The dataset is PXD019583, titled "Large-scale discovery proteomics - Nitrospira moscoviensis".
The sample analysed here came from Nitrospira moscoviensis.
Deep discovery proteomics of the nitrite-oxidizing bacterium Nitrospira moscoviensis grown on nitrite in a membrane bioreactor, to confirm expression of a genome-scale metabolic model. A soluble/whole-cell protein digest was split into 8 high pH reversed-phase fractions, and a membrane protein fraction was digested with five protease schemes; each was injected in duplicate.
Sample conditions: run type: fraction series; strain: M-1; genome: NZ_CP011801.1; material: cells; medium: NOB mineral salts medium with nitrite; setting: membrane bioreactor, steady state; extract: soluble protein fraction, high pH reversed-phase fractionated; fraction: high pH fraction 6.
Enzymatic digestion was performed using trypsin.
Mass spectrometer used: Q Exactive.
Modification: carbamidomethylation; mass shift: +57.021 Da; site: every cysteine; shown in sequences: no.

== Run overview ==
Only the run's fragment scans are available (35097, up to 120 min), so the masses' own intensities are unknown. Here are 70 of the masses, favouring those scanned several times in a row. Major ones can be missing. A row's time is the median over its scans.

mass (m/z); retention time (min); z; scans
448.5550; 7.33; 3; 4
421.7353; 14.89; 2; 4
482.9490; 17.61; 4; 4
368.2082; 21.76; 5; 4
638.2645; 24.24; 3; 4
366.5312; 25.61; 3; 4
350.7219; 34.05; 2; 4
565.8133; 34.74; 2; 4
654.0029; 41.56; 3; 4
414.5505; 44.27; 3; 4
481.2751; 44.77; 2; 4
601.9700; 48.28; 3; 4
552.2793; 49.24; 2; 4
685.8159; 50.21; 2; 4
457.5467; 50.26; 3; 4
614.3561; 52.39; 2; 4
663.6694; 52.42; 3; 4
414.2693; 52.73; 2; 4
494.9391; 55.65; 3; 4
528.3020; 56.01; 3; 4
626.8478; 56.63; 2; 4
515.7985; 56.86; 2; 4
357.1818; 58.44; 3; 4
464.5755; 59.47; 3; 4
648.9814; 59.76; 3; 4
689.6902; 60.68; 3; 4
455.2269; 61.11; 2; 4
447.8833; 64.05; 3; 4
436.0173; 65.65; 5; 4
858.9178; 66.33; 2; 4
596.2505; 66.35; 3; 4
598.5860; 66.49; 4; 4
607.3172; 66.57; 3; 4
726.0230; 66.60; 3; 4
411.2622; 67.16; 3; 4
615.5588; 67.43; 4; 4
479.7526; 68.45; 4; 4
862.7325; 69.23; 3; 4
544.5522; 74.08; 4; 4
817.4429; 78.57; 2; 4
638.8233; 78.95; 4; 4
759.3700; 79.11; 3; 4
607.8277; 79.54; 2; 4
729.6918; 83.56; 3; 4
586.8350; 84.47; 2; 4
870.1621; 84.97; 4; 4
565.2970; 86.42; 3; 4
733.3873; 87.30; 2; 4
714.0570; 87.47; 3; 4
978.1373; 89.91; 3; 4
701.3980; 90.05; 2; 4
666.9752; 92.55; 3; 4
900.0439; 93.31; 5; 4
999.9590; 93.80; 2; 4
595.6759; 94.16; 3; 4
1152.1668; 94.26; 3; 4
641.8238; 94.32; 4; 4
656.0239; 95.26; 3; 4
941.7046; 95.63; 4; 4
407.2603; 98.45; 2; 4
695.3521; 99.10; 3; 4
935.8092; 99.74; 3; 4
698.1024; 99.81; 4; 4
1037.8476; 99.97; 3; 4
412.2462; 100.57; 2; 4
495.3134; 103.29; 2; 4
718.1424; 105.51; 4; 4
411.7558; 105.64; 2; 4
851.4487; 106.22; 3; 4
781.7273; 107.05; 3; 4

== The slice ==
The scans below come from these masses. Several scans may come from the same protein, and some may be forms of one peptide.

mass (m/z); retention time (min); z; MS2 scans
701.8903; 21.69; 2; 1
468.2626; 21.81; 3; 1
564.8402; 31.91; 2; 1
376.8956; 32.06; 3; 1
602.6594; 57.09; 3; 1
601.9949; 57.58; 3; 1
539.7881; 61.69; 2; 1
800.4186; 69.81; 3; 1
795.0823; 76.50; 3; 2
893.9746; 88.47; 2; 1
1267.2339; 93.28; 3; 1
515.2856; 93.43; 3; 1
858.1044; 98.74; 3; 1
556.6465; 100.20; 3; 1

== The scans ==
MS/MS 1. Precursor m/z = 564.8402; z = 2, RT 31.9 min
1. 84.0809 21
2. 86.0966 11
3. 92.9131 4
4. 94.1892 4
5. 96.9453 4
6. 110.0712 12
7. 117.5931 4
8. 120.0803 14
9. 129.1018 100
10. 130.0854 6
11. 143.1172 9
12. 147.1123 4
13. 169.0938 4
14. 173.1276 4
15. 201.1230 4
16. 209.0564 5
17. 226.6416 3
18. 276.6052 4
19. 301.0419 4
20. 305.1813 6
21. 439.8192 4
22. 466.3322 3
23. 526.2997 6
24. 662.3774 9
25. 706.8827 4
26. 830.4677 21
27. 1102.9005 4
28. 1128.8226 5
Assignment: GIKPAPLFSAK
Estimated confidence: 90%
From: Uncharacterized protein (NITMOv2_1264, A0A0K2GAR3)
Annotated peaks: 84.08 immonium K-NH3, 86.10 immonium L/I, 120.08 immonium F, 129.10 y1-H2O, 130.09 y1-NH3, 143.12 a2, 147.11 y1, 201.12 y2-NH3, 305.18 y3, 526.30 internal PAPLF, 662.38 y6, 830.47 y8

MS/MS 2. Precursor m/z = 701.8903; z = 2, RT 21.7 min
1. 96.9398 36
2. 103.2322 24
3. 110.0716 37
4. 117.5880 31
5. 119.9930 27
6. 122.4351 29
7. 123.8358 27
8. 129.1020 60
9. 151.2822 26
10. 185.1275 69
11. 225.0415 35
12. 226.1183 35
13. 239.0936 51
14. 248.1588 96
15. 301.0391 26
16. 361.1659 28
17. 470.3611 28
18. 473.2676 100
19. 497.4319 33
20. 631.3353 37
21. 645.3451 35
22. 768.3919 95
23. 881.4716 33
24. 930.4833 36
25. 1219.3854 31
Assignment: LALSHLHASPQTK
Estimated confidence: 99%
From: Uncharacterized protein (NITMOv2_1264, A0A0K2GAR3)
Annotated peaks: 110.07 immonium H, 129.10 y1-H2O, 185.13 b2, 226.12 internal PQ, 248.16 y2, 473.27 y4, 631.34 y6, 645.35 y12^2, 768.39 y7, 881.47 y8

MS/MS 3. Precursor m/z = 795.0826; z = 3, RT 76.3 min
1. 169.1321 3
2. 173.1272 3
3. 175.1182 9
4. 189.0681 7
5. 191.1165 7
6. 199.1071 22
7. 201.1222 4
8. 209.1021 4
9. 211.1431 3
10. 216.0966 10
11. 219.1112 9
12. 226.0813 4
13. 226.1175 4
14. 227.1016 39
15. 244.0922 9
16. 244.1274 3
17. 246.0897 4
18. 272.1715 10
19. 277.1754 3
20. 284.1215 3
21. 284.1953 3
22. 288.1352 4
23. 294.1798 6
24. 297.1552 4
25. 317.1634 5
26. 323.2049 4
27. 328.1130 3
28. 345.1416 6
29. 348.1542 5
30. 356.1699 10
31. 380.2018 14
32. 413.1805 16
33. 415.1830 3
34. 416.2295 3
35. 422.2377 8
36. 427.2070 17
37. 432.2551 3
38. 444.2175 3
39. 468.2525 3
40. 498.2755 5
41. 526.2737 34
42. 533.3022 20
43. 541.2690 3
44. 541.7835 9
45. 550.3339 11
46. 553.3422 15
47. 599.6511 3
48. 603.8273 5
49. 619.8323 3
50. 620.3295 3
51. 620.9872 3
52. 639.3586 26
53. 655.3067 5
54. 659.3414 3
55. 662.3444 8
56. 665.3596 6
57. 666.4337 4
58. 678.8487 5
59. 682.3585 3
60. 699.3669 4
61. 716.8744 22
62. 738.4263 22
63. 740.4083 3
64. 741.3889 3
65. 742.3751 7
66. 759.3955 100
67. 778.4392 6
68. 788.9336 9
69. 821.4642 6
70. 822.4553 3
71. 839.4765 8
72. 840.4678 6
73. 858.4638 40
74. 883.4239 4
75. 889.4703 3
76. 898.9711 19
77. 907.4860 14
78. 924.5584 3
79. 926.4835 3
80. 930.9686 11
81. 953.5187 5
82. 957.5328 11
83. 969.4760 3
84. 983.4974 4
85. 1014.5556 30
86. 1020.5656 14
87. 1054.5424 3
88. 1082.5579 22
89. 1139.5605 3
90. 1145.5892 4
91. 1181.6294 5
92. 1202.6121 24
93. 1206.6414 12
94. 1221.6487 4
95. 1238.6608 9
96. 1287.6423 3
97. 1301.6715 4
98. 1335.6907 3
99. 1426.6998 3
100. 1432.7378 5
Assignment: AFHAVIVTNEVGMGVVPETSLGR
Estimated confidence: 99%
From: Adenosylcobinamide kinase (cobP, A0A0K2GAN4)
Annotated peaks: 173.13 internal VT-CO, 175.12 y1, 189.07 internal GM, 191.12 a2, 199.11 internal PE-CO, 201.12 internal VT, 209.10 internal HA, 216.10 internal TN, 219.11 b2, 226.08 internal NE-H2O, 227.10 internal PE, 244.09 internal NE, 246.09 internal GMG, 284.20 internal AVI, 288.14 internal VGM, 345.14 internal TNE, 356.17 b3, 380.20 y7^2, 415.18 internal PETS, 427.21 b4, 432.26 y4, 468.25 b9-H2O^2, 526.27 b5, 533.30 y5, 541.78 b10^2, 619.83 b12^2, 620.33 b12^2 13C, 639.36 b6, 662.34 y6, 738.43 b7, 741.39 y7-H2O, 742.38 y7-NH3, 759.40 y7, 821.46 b8-H2O, 839.48 b8, 858.46 y8, 953.52 b9, 957.53 y9, 1014.56 y10, 1082.56 b10, 1145.59 y11, 1181.63 b11, 1202.61 y12, 1301.67 y13, 1426.70 b14
Probably co-isolated: GVPEWLELDKGAFK [z=2] - 294.18 y2, 422.24 y4, 550.33 y5, 665.36 y6, 778.44 y7, 907.49 y8, 1020.57 y9, 1206.64 y10, 1335.69 y11, 1432.74 y12

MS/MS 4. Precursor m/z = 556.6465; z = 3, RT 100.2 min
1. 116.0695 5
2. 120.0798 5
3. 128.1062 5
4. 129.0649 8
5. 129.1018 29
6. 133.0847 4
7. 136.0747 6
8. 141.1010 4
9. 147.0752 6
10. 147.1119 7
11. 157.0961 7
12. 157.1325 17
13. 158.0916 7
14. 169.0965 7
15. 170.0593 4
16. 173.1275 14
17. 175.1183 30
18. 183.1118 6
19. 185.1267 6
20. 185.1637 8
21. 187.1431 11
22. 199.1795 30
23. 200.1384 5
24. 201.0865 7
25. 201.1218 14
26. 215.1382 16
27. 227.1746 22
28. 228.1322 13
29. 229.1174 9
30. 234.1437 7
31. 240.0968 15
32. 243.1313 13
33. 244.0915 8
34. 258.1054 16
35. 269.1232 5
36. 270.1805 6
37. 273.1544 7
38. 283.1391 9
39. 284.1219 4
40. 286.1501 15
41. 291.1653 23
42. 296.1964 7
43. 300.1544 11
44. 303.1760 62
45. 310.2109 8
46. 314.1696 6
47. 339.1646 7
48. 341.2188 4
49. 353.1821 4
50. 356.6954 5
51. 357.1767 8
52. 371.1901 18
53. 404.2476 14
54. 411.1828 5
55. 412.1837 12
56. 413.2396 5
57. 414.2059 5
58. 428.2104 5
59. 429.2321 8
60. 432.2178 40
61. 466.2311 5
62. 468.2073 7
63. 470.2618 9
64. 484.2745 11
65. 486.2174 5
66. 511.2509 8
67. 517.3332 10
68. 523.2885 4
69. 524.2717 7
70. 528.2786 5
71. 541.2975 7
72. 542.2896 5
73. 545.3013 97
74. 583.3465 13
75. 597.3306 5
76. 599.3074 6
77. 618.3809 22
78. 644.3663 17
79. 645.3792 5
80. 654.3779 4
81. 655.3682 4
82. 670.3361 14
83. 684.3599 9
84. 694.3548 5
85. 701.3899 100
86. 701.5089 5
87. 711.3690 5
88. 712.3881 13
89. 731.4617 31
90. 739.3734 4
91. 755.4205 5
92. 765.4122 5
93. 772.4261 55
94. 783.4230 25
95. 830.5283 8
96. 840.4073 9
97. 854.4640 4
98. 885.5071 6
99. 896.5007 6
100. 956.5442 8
Assignment: ILEQVEALAGVLEQR
Estimated confidence: 99%
From: Adenosylcobinamide kinase (cobP, A0A0K2GAN4)
Annotated peaks: 129.06 internal AG, 129.10 internal GV-CO, 157.10 internal GV, 157.13 internal AL-CO, 158.09 y1-NH3, 175.12 y1, 185.13 internal AL, 199.18 a2, 200.14 internal QV-CO, 201.09 internal EA, 215.14 internal LE-CO, 227.17 b2, 228.13 internal QV, 229.12 internal VE, 240.10 internal EQ-H2O, 243.13 internal LE, 258.11 internal EQ, 270.18 internal GVL, 273.15 y4^2, 286.15 y2-NH3, 300.15 internal VEA, 303.18 y2, 314.17 internal EAL, 339.16 internal EQV-H2O, 341.22 internal LAGV, 353.18 internal LEQ-H2O, 357.18 internal EQV, 371.19 internal LEQ, 413.24 internal VEAL, 414.21 y3-H2O, 428.21 internal QVEA, 432.22 y3, 470.26 y9-NH3^2, 484.27 b4, 486.22 internal EQVE, 528.28 y4-NH3, 545.30 y4, 583.35 b5, 644.37 y5, 684.36 y6-NH3, 701.39 y6, 712.39 b6, 755.42 a7, 765.41 b7-H2O, 772.43 y7, 783.42 b7, 885.51 y8, 896.50 b8, 956.54 y9
Probably co-isolated: VTLDPANEVLTLIGSK [z=3] - 147.11 y1, 201.12 b2, 234.14 y2, 291.17 y3, 404.25 y4, 429.23 b4, 517.33 y5, 618.38 y6, 731.46 y7, 830.53 y8, 840.41 b8

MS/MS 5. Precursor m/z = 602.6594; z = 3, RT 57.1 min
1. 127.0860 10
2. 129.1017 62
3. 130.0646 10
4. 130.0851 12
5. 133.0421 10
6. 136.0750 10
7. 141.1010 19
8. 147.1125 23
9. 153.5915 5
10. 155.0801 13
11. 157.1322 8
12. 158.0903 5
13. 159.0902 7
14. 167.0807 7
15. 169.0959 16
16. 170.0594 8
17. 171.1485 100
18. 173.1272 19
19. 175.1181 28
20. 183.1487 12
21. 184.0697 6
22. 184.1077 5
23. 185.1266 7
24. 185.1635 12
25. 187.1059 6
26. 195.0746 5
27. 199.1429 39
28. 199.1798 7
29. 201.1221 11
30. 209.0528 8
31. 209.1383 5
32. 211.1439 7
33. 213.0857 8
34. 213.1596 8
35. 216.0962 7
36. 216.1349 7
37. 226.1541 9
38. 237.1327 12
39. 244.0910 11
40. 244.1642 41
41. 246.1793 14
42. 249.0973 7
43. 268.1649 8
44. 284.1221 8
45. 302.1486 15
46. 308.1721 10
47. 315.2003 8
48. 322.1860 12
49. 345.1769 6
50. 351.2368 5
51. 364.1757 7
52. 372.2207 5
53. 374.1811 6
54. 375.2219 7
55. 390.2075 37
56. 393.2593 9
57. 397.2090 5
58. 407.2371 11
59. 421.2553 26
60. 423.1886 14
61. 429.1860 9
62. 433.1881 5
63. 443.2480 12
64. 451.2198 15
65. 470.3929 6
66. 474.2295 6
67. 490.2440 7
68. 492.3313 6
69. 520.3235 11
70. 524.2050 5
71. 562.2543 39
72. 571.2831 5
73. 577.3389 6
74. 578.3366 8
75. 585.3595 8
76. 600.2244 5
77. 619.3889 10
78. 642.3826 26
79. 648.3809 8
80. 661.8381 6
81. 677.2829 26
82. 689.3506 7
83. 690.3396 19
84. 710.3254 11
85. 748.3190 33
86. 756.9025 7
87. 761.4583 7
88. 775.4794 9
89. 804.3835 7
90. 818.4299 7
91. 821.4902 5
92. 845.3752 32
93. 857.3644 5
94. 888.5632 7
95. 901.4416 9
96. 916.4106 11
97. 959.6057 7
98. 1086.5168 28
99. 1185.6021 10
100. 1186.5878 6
Assignment: VVLGIHVGIAPADGDGASR isolated at M+2
Estimated confidence: 99%
From: Uncharacterized protein (NITMOv2_1264, A0A0K2GAR3)
Annotated peaks: 158.09 y1-NH3, 171.15 a2, 175.12 y1, 199.14 b2, 216.10 internal GAS, 244.09 internal ADG, 284.12 internal PAD, 308.17 internal GIH, 351.24 b4-H2O, 390.21 y4, 407.24 internal GIHV, 421.26 internal LGIH, 423.19 y9^2, 562.25 y6, 619.39 b6, 677.28 y7, 748.32 y8, 775.48 b8, 845.38 y9, 888.56 b9, 916.41 y10, 959.61 b10, 1086.52 y12

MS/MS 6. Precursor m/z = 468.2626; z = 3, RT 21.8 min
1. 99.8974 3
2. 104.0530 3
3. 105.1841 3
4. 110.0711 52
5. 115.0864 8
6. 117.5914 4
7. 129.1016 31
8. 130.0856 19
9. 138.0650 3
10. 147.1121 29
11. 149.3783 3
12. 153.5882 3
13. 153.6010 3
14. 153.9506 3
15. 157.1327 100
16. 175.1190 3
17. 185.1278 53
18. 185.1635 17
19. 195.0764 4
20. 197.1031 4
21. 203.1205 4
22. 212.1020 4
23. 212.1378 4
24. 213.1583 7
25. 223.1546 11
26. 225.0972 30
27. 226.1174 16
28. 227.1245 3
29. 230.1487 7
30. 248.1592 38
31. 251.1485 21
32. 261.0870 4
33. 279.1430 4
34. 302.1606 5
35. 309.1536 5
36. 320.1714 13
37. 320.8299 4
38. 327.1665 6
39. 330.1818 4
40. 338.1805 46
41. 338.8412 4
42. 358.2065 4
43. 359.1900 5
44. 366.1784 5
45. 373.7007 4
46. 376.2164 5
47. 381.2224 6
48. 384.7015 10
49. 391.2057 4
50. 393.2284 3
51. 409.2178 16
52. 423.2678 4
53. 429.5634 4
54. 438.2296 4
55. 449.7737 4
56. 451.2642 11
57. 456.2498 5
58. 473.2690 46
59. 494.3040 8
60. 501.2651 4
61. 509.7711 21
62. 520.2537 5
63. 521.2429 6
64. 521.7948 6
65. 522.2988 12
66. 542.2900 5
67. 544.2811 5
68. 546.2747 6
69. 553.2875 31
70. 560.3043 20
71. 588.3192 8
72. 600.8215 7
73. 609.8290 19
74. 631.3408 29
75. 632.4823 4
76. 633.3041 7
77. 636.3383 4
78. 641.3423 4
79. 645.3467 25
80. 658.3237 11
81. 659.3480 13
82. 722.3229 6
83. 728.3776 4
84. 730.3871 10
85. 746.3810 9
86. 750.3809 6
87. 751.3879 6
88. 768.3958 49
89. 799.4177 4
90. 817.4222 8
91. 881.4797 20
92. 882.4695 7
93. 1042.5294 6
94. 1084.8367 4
Same neutral mass as scan 2, in a different charge state and at about the same time. Shared peaks include scan 2's b2, y2, y4, y6, y7, y8 and y12^2.
Assignment: LALSHLHASPQTK
Estimated confidence: 99%
From: Uncharacterized protein (NITMOv2_1264, A0A0K2GAR3)
Annotated peaks: 110.07 immonium H, 129.10 y1-H2O, 130.09 y1-NH3, 147.11 y1, 157.13 a2, 185.13 b2, 197.10 internal SH-CO, 223.15 internal HL-CO, 225.10 internal SH, 226.12 internal PQ, 230.15 y2-H2O, 248.16 y2, 251.15 internal HL, 309.15 internal PQT-H2O, 320.17 internal LSH-H2O, 327.17 internal PQT, 338.18 internal LSH, 358.21 y3-H2O, 359.19 y3-NH3, 376.22 y3, 384.70 y7^2, 409.22 internal ALSH, 451.26 internal LSHL, 473.27 y4, 494.30 a5, 509.77 y9^2, 522.30 b5, 542.29 y5-H2O, 544.28 y10-H2O^2, 553.29 y10^2, 560.30 y5, 600.82 y11-H2O^2, 609.83 y11^2, 631.34 y6, 636.34 y12-H2O^2, 645.35 y12^2, 750.38 y7-H2O, 768.40 y7, 881.48 y8

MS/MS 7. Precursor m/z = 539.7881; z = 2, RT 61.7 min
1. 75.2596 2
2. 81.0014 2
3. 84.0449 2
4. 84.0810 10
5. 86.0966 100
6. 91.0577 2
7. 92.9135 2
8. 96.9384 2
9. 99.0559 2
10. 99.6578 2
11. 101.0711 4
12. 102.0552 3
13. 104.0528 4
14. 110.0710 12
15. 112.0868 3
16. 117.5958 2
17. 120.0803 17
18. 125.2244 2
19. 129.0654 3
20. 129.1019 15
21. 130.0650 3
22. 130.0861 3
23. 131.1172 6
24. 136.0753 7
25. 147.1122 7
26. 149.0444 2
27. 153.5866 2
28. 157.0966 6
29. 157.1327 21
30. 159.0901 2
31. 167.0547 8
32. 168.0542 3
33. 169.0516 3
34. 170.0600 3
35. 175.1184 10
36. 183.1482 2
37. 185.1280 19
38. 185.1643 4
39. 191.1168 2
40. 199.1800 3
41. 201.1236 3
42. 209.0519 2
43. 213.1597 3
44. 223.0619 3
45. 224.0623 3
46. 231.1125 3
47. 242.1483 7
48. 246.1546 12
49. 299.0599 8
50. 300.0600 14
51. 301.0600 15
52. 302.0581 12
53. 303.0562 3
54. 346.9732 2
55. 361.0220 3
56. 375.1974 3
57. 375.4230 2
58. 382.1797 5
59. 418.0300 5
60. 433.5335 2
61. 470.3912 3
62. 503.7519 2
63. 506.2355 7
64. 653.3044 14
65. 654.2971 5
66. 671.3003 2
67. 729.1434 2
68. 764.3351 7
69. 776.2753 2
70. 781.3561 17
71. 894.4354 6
Assignment: ALIQFMEAR
Estimated confidence: 99%
From: Uncharacterized protein (NITMOv2_4416, A0A0K2GIM4)
Annotated peaks: 84.04 immonium E-H2O, 86.10 immonium L/I, 101.07 immonium Q, 102.06 immonium E, 104.05 immonium M, 112.09 immonium R-NH3, 120.08 immonium F, 157.13 a2, 175.12 y1, 185.13 b2, 242.15 internal IQ, 246.15 y2, 375.20 y3, 382.18 y6-H2O^2, 506.24 y4, 653.30 y5, 764.34 y6-NH3, 781.36 y6, 894.44 y7

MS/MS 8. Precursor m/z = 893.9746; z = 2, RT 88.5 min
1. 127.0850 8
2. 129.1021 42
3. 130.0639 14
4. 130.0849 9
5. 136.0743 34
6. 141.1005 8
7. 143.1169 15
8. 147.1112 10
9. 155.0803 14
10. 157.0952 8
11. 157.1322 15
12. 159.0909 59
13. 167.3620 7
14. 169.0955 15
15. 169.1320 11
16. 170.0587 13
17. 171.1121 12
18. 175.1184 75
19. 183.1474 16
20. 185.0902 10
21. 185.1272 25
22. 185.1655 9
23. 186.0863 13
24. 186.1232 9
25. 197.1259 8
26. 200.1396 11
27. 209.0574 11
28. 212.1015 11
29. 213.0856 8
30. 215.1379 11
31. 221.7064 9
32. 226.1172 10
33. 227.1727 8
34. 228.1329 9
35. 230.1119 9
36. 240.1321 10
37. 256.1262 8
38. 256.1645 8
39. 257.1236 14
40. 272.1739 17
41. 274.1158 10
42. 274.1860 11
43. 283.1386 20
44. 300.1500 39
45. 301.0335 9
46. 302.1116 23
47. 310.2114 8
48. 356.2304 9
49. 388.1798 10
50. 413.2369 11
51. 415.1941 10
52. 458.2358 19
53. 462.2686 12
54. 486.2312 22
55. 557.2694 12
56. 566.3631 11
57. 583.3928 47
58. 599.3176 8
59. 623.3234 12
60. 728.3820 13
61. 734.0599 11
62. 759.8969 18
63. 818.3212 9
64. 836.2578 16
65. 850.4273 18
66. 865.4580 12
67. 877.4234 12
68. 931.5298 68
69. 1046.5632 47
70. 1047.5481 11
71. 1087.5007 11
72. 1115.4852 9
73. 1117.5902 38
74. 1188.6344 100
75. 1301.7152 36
Assignment: LADWLAADGYQPVLVR
Estimated confidence: 99%
From: Response regulatory domain-containing protein (NITMOv2_3973, A0A0K2GIB5)
Annotated peaks: 136.07 immonium Y, 157.13 a2, 159.09 immonium W, 169.13 internal PV-CO, 175.12 y1, 185.13 b2, 197.13 internal PV, 226.12 internal QP, 256.16 internal LAA, 274.12 internal DW-CO, 274.19 y2, 300.15 b3, 302.11 internal DW, 310.21 internal PVL, 415.19 internal DWL, 458.24 a4, 486.23 b4, 566.36 y5-NH3, 583.39 y5, 599.32 b5, 931.53 y8, 1046.56 y9, 1117.59 y10, 1188.63 y11, 1301.72 y12

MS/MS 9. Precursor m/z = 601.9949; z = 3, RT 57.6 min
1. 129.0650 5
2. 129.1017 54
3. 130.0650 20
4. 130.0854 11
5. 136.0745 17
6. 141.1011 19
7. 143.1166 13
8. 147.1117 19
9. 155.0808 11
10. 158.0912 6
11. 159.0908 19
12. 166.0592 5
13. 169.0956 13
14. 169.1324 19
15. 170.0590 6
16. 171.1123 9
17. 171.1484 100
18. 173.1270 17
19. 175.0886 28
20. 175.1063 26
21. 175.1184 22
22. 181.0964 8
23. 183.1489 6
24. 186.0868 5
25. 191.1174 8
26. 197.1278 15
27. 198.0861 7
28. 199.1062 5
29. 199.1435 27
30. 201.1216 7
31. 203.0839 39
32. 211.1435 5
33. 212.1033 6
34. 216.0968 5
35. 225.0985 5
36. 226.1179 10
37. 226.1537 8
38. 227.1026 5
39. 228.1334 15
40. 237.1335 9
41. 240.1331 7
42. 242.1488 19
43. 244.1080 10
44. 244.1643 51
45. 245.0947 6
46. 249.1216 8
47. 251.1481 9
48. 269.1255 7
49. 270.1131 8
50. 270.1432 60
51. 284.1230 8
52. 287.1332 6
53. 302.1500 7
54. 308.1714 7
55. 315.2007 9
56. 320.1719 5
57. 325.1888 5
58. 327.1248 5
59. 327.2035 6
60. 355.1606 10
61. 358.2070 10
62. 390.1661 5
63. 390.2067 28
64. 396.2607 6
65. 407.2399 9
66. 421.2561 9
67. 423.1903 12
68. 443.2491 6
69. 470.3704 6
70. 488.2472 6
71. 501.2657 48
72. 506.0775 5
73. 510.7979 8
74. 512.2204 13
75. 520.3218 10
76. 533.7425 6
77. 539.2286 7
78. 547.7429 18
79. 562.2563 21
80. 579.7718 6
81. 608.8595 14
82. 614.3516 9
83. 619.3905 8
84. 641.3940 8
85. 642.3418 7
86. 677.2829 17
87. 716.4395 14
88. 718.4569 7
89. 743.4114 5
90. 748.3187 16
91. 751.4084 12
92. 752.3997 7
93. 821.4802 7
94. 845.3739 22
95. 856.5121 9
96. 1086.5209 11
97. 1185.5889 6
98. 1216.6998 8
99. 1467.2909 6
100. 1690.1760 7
Assignment: VVLGIHVGIAPADGDGASR
Estimated confidence: 98%
From: Uncharacterized protein (NITMOv2_1264, A0A0K2GAR3)
Annotated peaks: 158.09 y1-NH3, 171.15 a2, 175.12 y1, 198.09 internal GAS-H2O, 199.14 b2, 216.10 internal GAS, 240.13 internal APA, 242.15 internal GIA, 284.12 internal PAD, 308.17 internal GIH, 355.16 internal APAD, 390.21 y4, 407.24 internal GIHV, 421.26 internal LGIH, 423.19 y9^2, 562.26 y6, 619.39 b6, 677.28 y7, 718.46 b7, 748.32 y8, 845.37 y9, 1086.52 y12, 1185.59 y13

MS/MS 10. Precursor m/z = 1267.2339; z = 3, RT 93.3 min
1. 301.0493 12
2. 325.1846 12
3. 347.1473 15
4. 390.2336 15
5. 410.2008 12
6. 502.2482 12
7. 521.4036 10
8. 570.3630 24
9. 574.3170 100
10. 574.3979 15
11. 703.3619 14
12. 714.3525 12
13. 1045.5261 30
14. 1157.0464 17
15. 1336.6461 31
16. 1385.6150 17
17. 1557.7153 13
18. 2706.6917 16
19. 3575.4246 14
Assignment: none found

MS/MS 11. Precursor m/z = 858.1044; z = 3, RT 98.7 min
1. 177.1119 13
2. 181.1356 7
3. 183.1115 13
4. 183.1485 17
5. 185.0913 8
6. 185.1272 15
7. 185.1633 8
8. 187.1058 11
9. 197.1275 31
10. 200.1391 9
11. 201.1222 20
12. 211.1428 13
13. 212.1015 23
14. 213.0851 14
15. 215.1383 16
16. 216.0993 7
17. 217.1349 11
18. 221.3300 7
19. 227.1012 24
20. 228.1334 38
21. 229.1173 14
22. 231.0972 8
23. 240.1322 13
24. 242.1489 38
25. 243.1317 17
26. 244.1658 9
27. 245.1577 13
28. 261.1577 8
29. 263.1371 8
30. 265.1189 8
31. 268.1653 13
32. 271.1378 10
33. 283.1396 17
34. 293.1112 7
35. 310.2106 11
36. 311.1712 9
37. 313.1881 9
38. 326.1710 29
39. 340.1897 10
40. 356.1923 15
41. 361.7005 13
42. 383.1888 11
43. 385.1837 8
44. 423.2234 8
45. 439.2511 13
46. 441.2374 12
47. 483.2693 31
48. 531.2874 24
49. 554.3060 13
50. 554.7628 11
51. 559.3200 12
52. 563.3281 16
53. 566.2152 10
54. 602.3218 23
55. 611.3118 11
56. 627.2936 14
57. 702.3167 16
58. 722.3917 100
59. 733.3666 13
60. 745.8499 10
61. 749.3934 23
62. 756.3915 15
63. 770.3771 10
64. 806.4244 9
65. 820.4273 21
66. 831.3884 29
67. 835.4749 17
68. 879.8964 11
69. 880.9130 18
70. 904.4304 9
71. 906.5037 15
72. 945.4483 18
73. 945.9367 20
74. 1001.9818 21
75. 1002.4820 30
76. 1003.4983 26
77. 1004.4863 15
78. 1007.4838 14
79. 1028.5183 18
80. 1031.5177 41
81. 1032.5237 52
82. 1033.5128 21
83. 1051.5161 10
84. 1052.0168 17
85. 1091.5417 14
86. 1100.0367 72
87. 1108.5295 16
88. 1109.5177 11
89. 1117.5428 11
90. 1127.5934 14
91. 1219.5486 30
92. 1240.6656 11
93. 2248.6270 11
Assignment: RLSPACTIEVLIPDFEGDEAALR
Estimated confidence: 90%
From: Lipoyl synthase (lipA, A0A0K2GC06)
Annotated peaks: 385.18 b7-NH3^2, 441.24 b8-H2O^2, 559.32 y5, 1007.48 y9, 1028.52 b9, 1051.52 y19-NH3^2, 1052.02 y19-NH3^2 13C, 1100.04 y20-NH3^2, 1108.53 y20^2, 1127.59 b10, 1219.55 y11, 1240.67 b11

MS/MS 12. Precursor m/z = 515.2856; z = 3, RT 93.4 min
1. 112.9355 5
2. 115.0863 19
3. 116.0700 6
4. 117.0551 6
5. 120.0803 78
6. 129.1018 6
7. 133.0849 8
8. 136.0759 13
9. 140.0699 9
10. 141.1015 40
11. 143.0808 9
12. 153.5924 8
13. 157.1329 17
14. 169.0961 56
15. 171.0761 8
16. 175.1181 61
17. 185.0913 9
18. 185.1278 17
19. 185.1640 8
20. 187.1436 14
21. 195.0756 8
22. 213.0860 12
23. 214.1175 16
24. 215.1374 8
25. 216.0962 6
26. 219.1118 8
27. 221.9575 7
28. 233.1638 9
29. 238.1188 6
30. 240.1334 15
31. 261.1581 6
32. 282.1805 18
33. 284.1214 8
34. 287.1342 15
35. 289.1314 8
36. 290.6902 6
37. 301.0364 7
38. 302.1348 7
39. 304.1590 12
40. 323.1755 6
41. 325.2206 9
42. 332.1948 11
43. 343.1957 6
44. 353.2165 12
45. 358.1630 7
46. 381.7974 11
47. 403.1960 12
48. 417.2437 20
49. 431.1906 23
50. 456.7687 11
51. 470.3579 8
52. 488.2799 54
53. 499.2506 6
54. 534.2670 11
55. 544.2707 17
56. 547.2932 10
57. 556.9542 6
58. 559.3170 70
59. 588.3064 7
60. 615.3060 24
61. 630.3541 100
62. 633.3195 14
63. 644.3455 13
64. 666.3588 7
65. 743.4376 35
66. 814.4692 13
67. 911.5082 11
Assignment: ETAFLAPAIAAALER
Estimated confidence: 99%
From: Uncharacterized protein (NITMOv2_1264, A0A0K2GAR3)
Annotated peaks: 115.09 internal AA-CO, 120.08 immonium F, 141.10 internal AP-CO, 143.08 internal AA, 157.13 internal LA-CO, 169.10 internal AP, 175.12 y1, 185.13 internal LA, 213.09 b2-H2O, 214.12 internal AAA, 219.11 internal AF, 233.16 internal FL-CO, 240.13 internal APA, 261.16 internal FL, 282.18 internal LAP, 284.12 b3-H2O, 287.13 y2-NH3, 302.13 b3, 304.16 y2, 332.19 internal AFL, 353.22 internal LAPA, 417.24 y3, 431.19 b4-H2O, 488.28 y4, 544.27 b5-H2O, 559.32 y5, 615.31 b6-H2O, 630.35 y6, 633.32 b6, 743.44 y7, 814.47 y8

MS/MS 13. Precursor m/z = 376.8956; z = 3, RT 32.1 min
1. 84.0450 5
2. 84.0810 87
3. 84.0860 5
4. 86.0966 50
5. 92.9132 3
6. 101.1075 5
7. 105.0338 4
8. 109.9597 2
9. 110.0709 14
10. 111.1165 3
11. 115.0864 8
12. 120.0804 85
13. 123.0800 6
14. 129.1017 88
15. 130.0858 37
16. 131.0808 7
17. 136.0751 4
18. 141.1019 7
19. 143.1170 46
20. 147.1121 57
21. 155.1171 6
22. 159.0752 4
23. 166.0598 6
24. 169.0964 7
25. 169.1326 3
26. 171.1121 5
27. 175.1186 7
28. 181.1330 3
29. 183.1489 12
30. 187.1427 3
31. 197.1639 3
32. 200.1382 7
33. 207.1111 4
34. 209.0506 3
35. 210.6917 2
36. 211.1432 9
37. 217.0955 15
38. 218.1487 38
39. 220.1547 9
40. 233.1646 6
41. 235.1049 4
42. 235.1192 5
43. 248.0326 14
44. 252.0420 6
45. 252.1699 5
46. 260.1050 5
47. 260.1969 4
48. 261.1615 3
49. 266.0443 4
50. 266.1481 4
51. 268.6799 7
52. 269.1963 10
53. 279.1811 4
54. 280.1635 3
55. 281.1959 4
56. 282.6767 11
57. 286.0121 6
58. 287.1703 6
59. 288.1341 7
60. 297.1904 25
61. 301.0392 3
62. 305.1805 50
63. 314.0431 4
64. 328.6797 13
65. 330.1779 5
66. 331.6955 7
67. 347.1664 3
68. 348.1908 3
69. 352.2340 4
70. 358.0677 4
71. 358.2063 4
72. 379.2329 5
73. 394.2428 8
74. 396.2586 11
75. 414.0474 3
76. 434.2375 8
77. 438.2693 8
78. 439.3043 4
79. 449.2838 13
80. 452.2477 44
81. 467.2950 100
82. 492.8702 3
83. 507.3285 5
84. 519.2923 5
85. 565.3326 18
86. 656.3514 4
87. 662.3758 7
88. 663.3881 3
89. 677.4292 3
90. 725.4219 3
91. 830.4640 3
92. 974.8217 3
Assignment: GIKPAPLFSAK
Estimated confidence: 99%
From: Uncharacterized protein (NITMOv2_1264, A0A0K2GAR3)
Annotated peaks: 84.08 immonium K-NH3, 86.10 immonium L/I, 101.11 immonium K, 120.08 immonium F, 129.10 y1-H2O, 130.09 y1-NH3, 131.08 internal SA-CO, 141.10 b3-H2O^2, 143.12 a2, 147.11 y1, 159.08 internal SA, 169.10 internal PA, 171.11 b2, 183.15 internal PL-CO, 200.14 y2-H2O, 207.11 internal FS-CO, 211.14 internal PL, 217.10 internal FS-H2O, 218.15 y2, 235.10 internal FS, 266.15 internal PAP, 281.20 b3-H2O, 282.68 b6^2, 287.17 y3-H2O, 297.19 internal KPA, 305.18 y3, 330.18 internal LFS-H2O, 331.70 y6^2, 348.19 internal LFS, 358.21 y7-H2O^2, 379.23 b4-NH3, 394.24 internal KPAP, 396.26 b4, 434.24 y4-H2O, 449.28 b5-H2O, 452.25 y4, 467.30 b5, 565.33 y5, 677.43 b7

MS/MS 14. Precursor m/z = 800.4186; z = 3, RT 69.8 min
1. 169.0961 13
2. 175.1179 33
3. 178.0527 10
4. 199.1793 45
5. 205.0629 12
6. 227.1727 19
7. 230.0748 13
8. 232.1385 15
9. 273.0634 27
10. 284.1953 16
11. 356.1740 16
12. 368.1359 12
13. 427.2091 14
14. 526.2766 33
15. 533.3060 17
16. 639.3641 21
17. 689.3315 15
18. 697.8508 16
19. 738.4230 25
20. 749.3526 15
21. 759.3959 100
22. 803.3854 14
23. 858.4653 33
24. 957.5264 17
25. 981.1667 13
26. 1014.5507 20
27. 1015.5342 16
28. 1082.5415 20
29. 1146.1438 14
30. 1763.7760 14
Relative to scan 3, the neutral mass is about 16.01 Da heavier. Recurring here: that scan's b7, b10, y1, y5, y7, y8, y9 and y10.
Assignment: AFHAVIVTNEVGM[Oxidation]GVVPETSLGR
Estimated confidence: 90%
From: Adenosylcobinamide kinase (cobP, A0A0K2GAN4)
Annotated peaks: 175.12 y1, 205.06 internal GM[Oxidation], 232.14 y2, 284.20 internal AVI, 356.17 b3, 427.21 b4, 526.28 b5, 533.31 y5, 639.36 b6, 738.42 b7, 759.40 y7, 858.47 y8, 957.53 y9, 1014.55 y10, 1082.54 b10

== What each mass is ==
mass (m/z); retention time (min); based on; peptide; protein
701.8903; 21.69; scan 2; LALSHLHASPQTK; Uncharacterized protein (A0A0K2GAR3)
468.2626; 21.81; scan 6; LALSHLHASPQTK; Uncharacterized protein (A0A0K2GAR3)
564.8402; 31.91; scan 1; GIKPAPLFSAK; Uncharacterized protein (A0A0K2GAR3)
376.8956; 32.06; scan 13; GIKPAPLFSAK; Uncharacterized protein (A0A0K2GAR3)
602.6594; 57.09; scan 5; VVLGIHVGIAPADGDGASR isolated at M+2; Uncharacterized protein (A0A0K2GAR3)
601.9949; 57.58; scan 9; VVLGIHVGIAPADGDGASR; Uncharacterized protein (A0A0K2GAR3)
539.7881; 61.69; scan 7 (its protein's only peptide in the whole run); ALIQFMEAR; Uncharacterized protein (A0A0K2GIM4) (rests on one peptide)
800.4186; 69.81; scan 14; AFHAVIVTNEVGM[Oxidation]GVVPETSLGR; cobP
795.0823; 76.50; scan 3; AFHAVIVTNEVGMGVVPETSLGR; cobP
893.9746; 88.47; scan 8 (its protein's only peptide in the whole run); LADWLAADGYQPVLVR; Response regulatory domain-containing protein (A0A0K2GIB5) (rests on one peptide)
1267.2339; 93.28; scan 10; unlabelled; -
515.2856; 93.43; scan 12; ETAFLAPAIAAALER; Uncharacterized protein (A0A0K2GAR3)
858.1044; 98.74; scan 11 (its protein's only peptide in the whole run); RLSPACTIEVLIPDFEGDEAALR; lipA (rests on one peptide)
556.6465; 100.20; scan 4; ILEQVEALAGVLEQR; cobP

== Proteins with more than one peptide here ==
- Scans 1, 2, 5, 6, 9, 12 and 13: 4 peptides of Uncharacterized protein (NITMOv2_1264, A0A0K2GAR3). These scans cover residues 89-133 and 164-176 of its 273 residues.
- Scans 3, 4 and 14: 2 peptides of Adenosylcobinamide kinase (cobP, A0A0K2GAN4). These scans cover residues 105-142 of its 187 residues.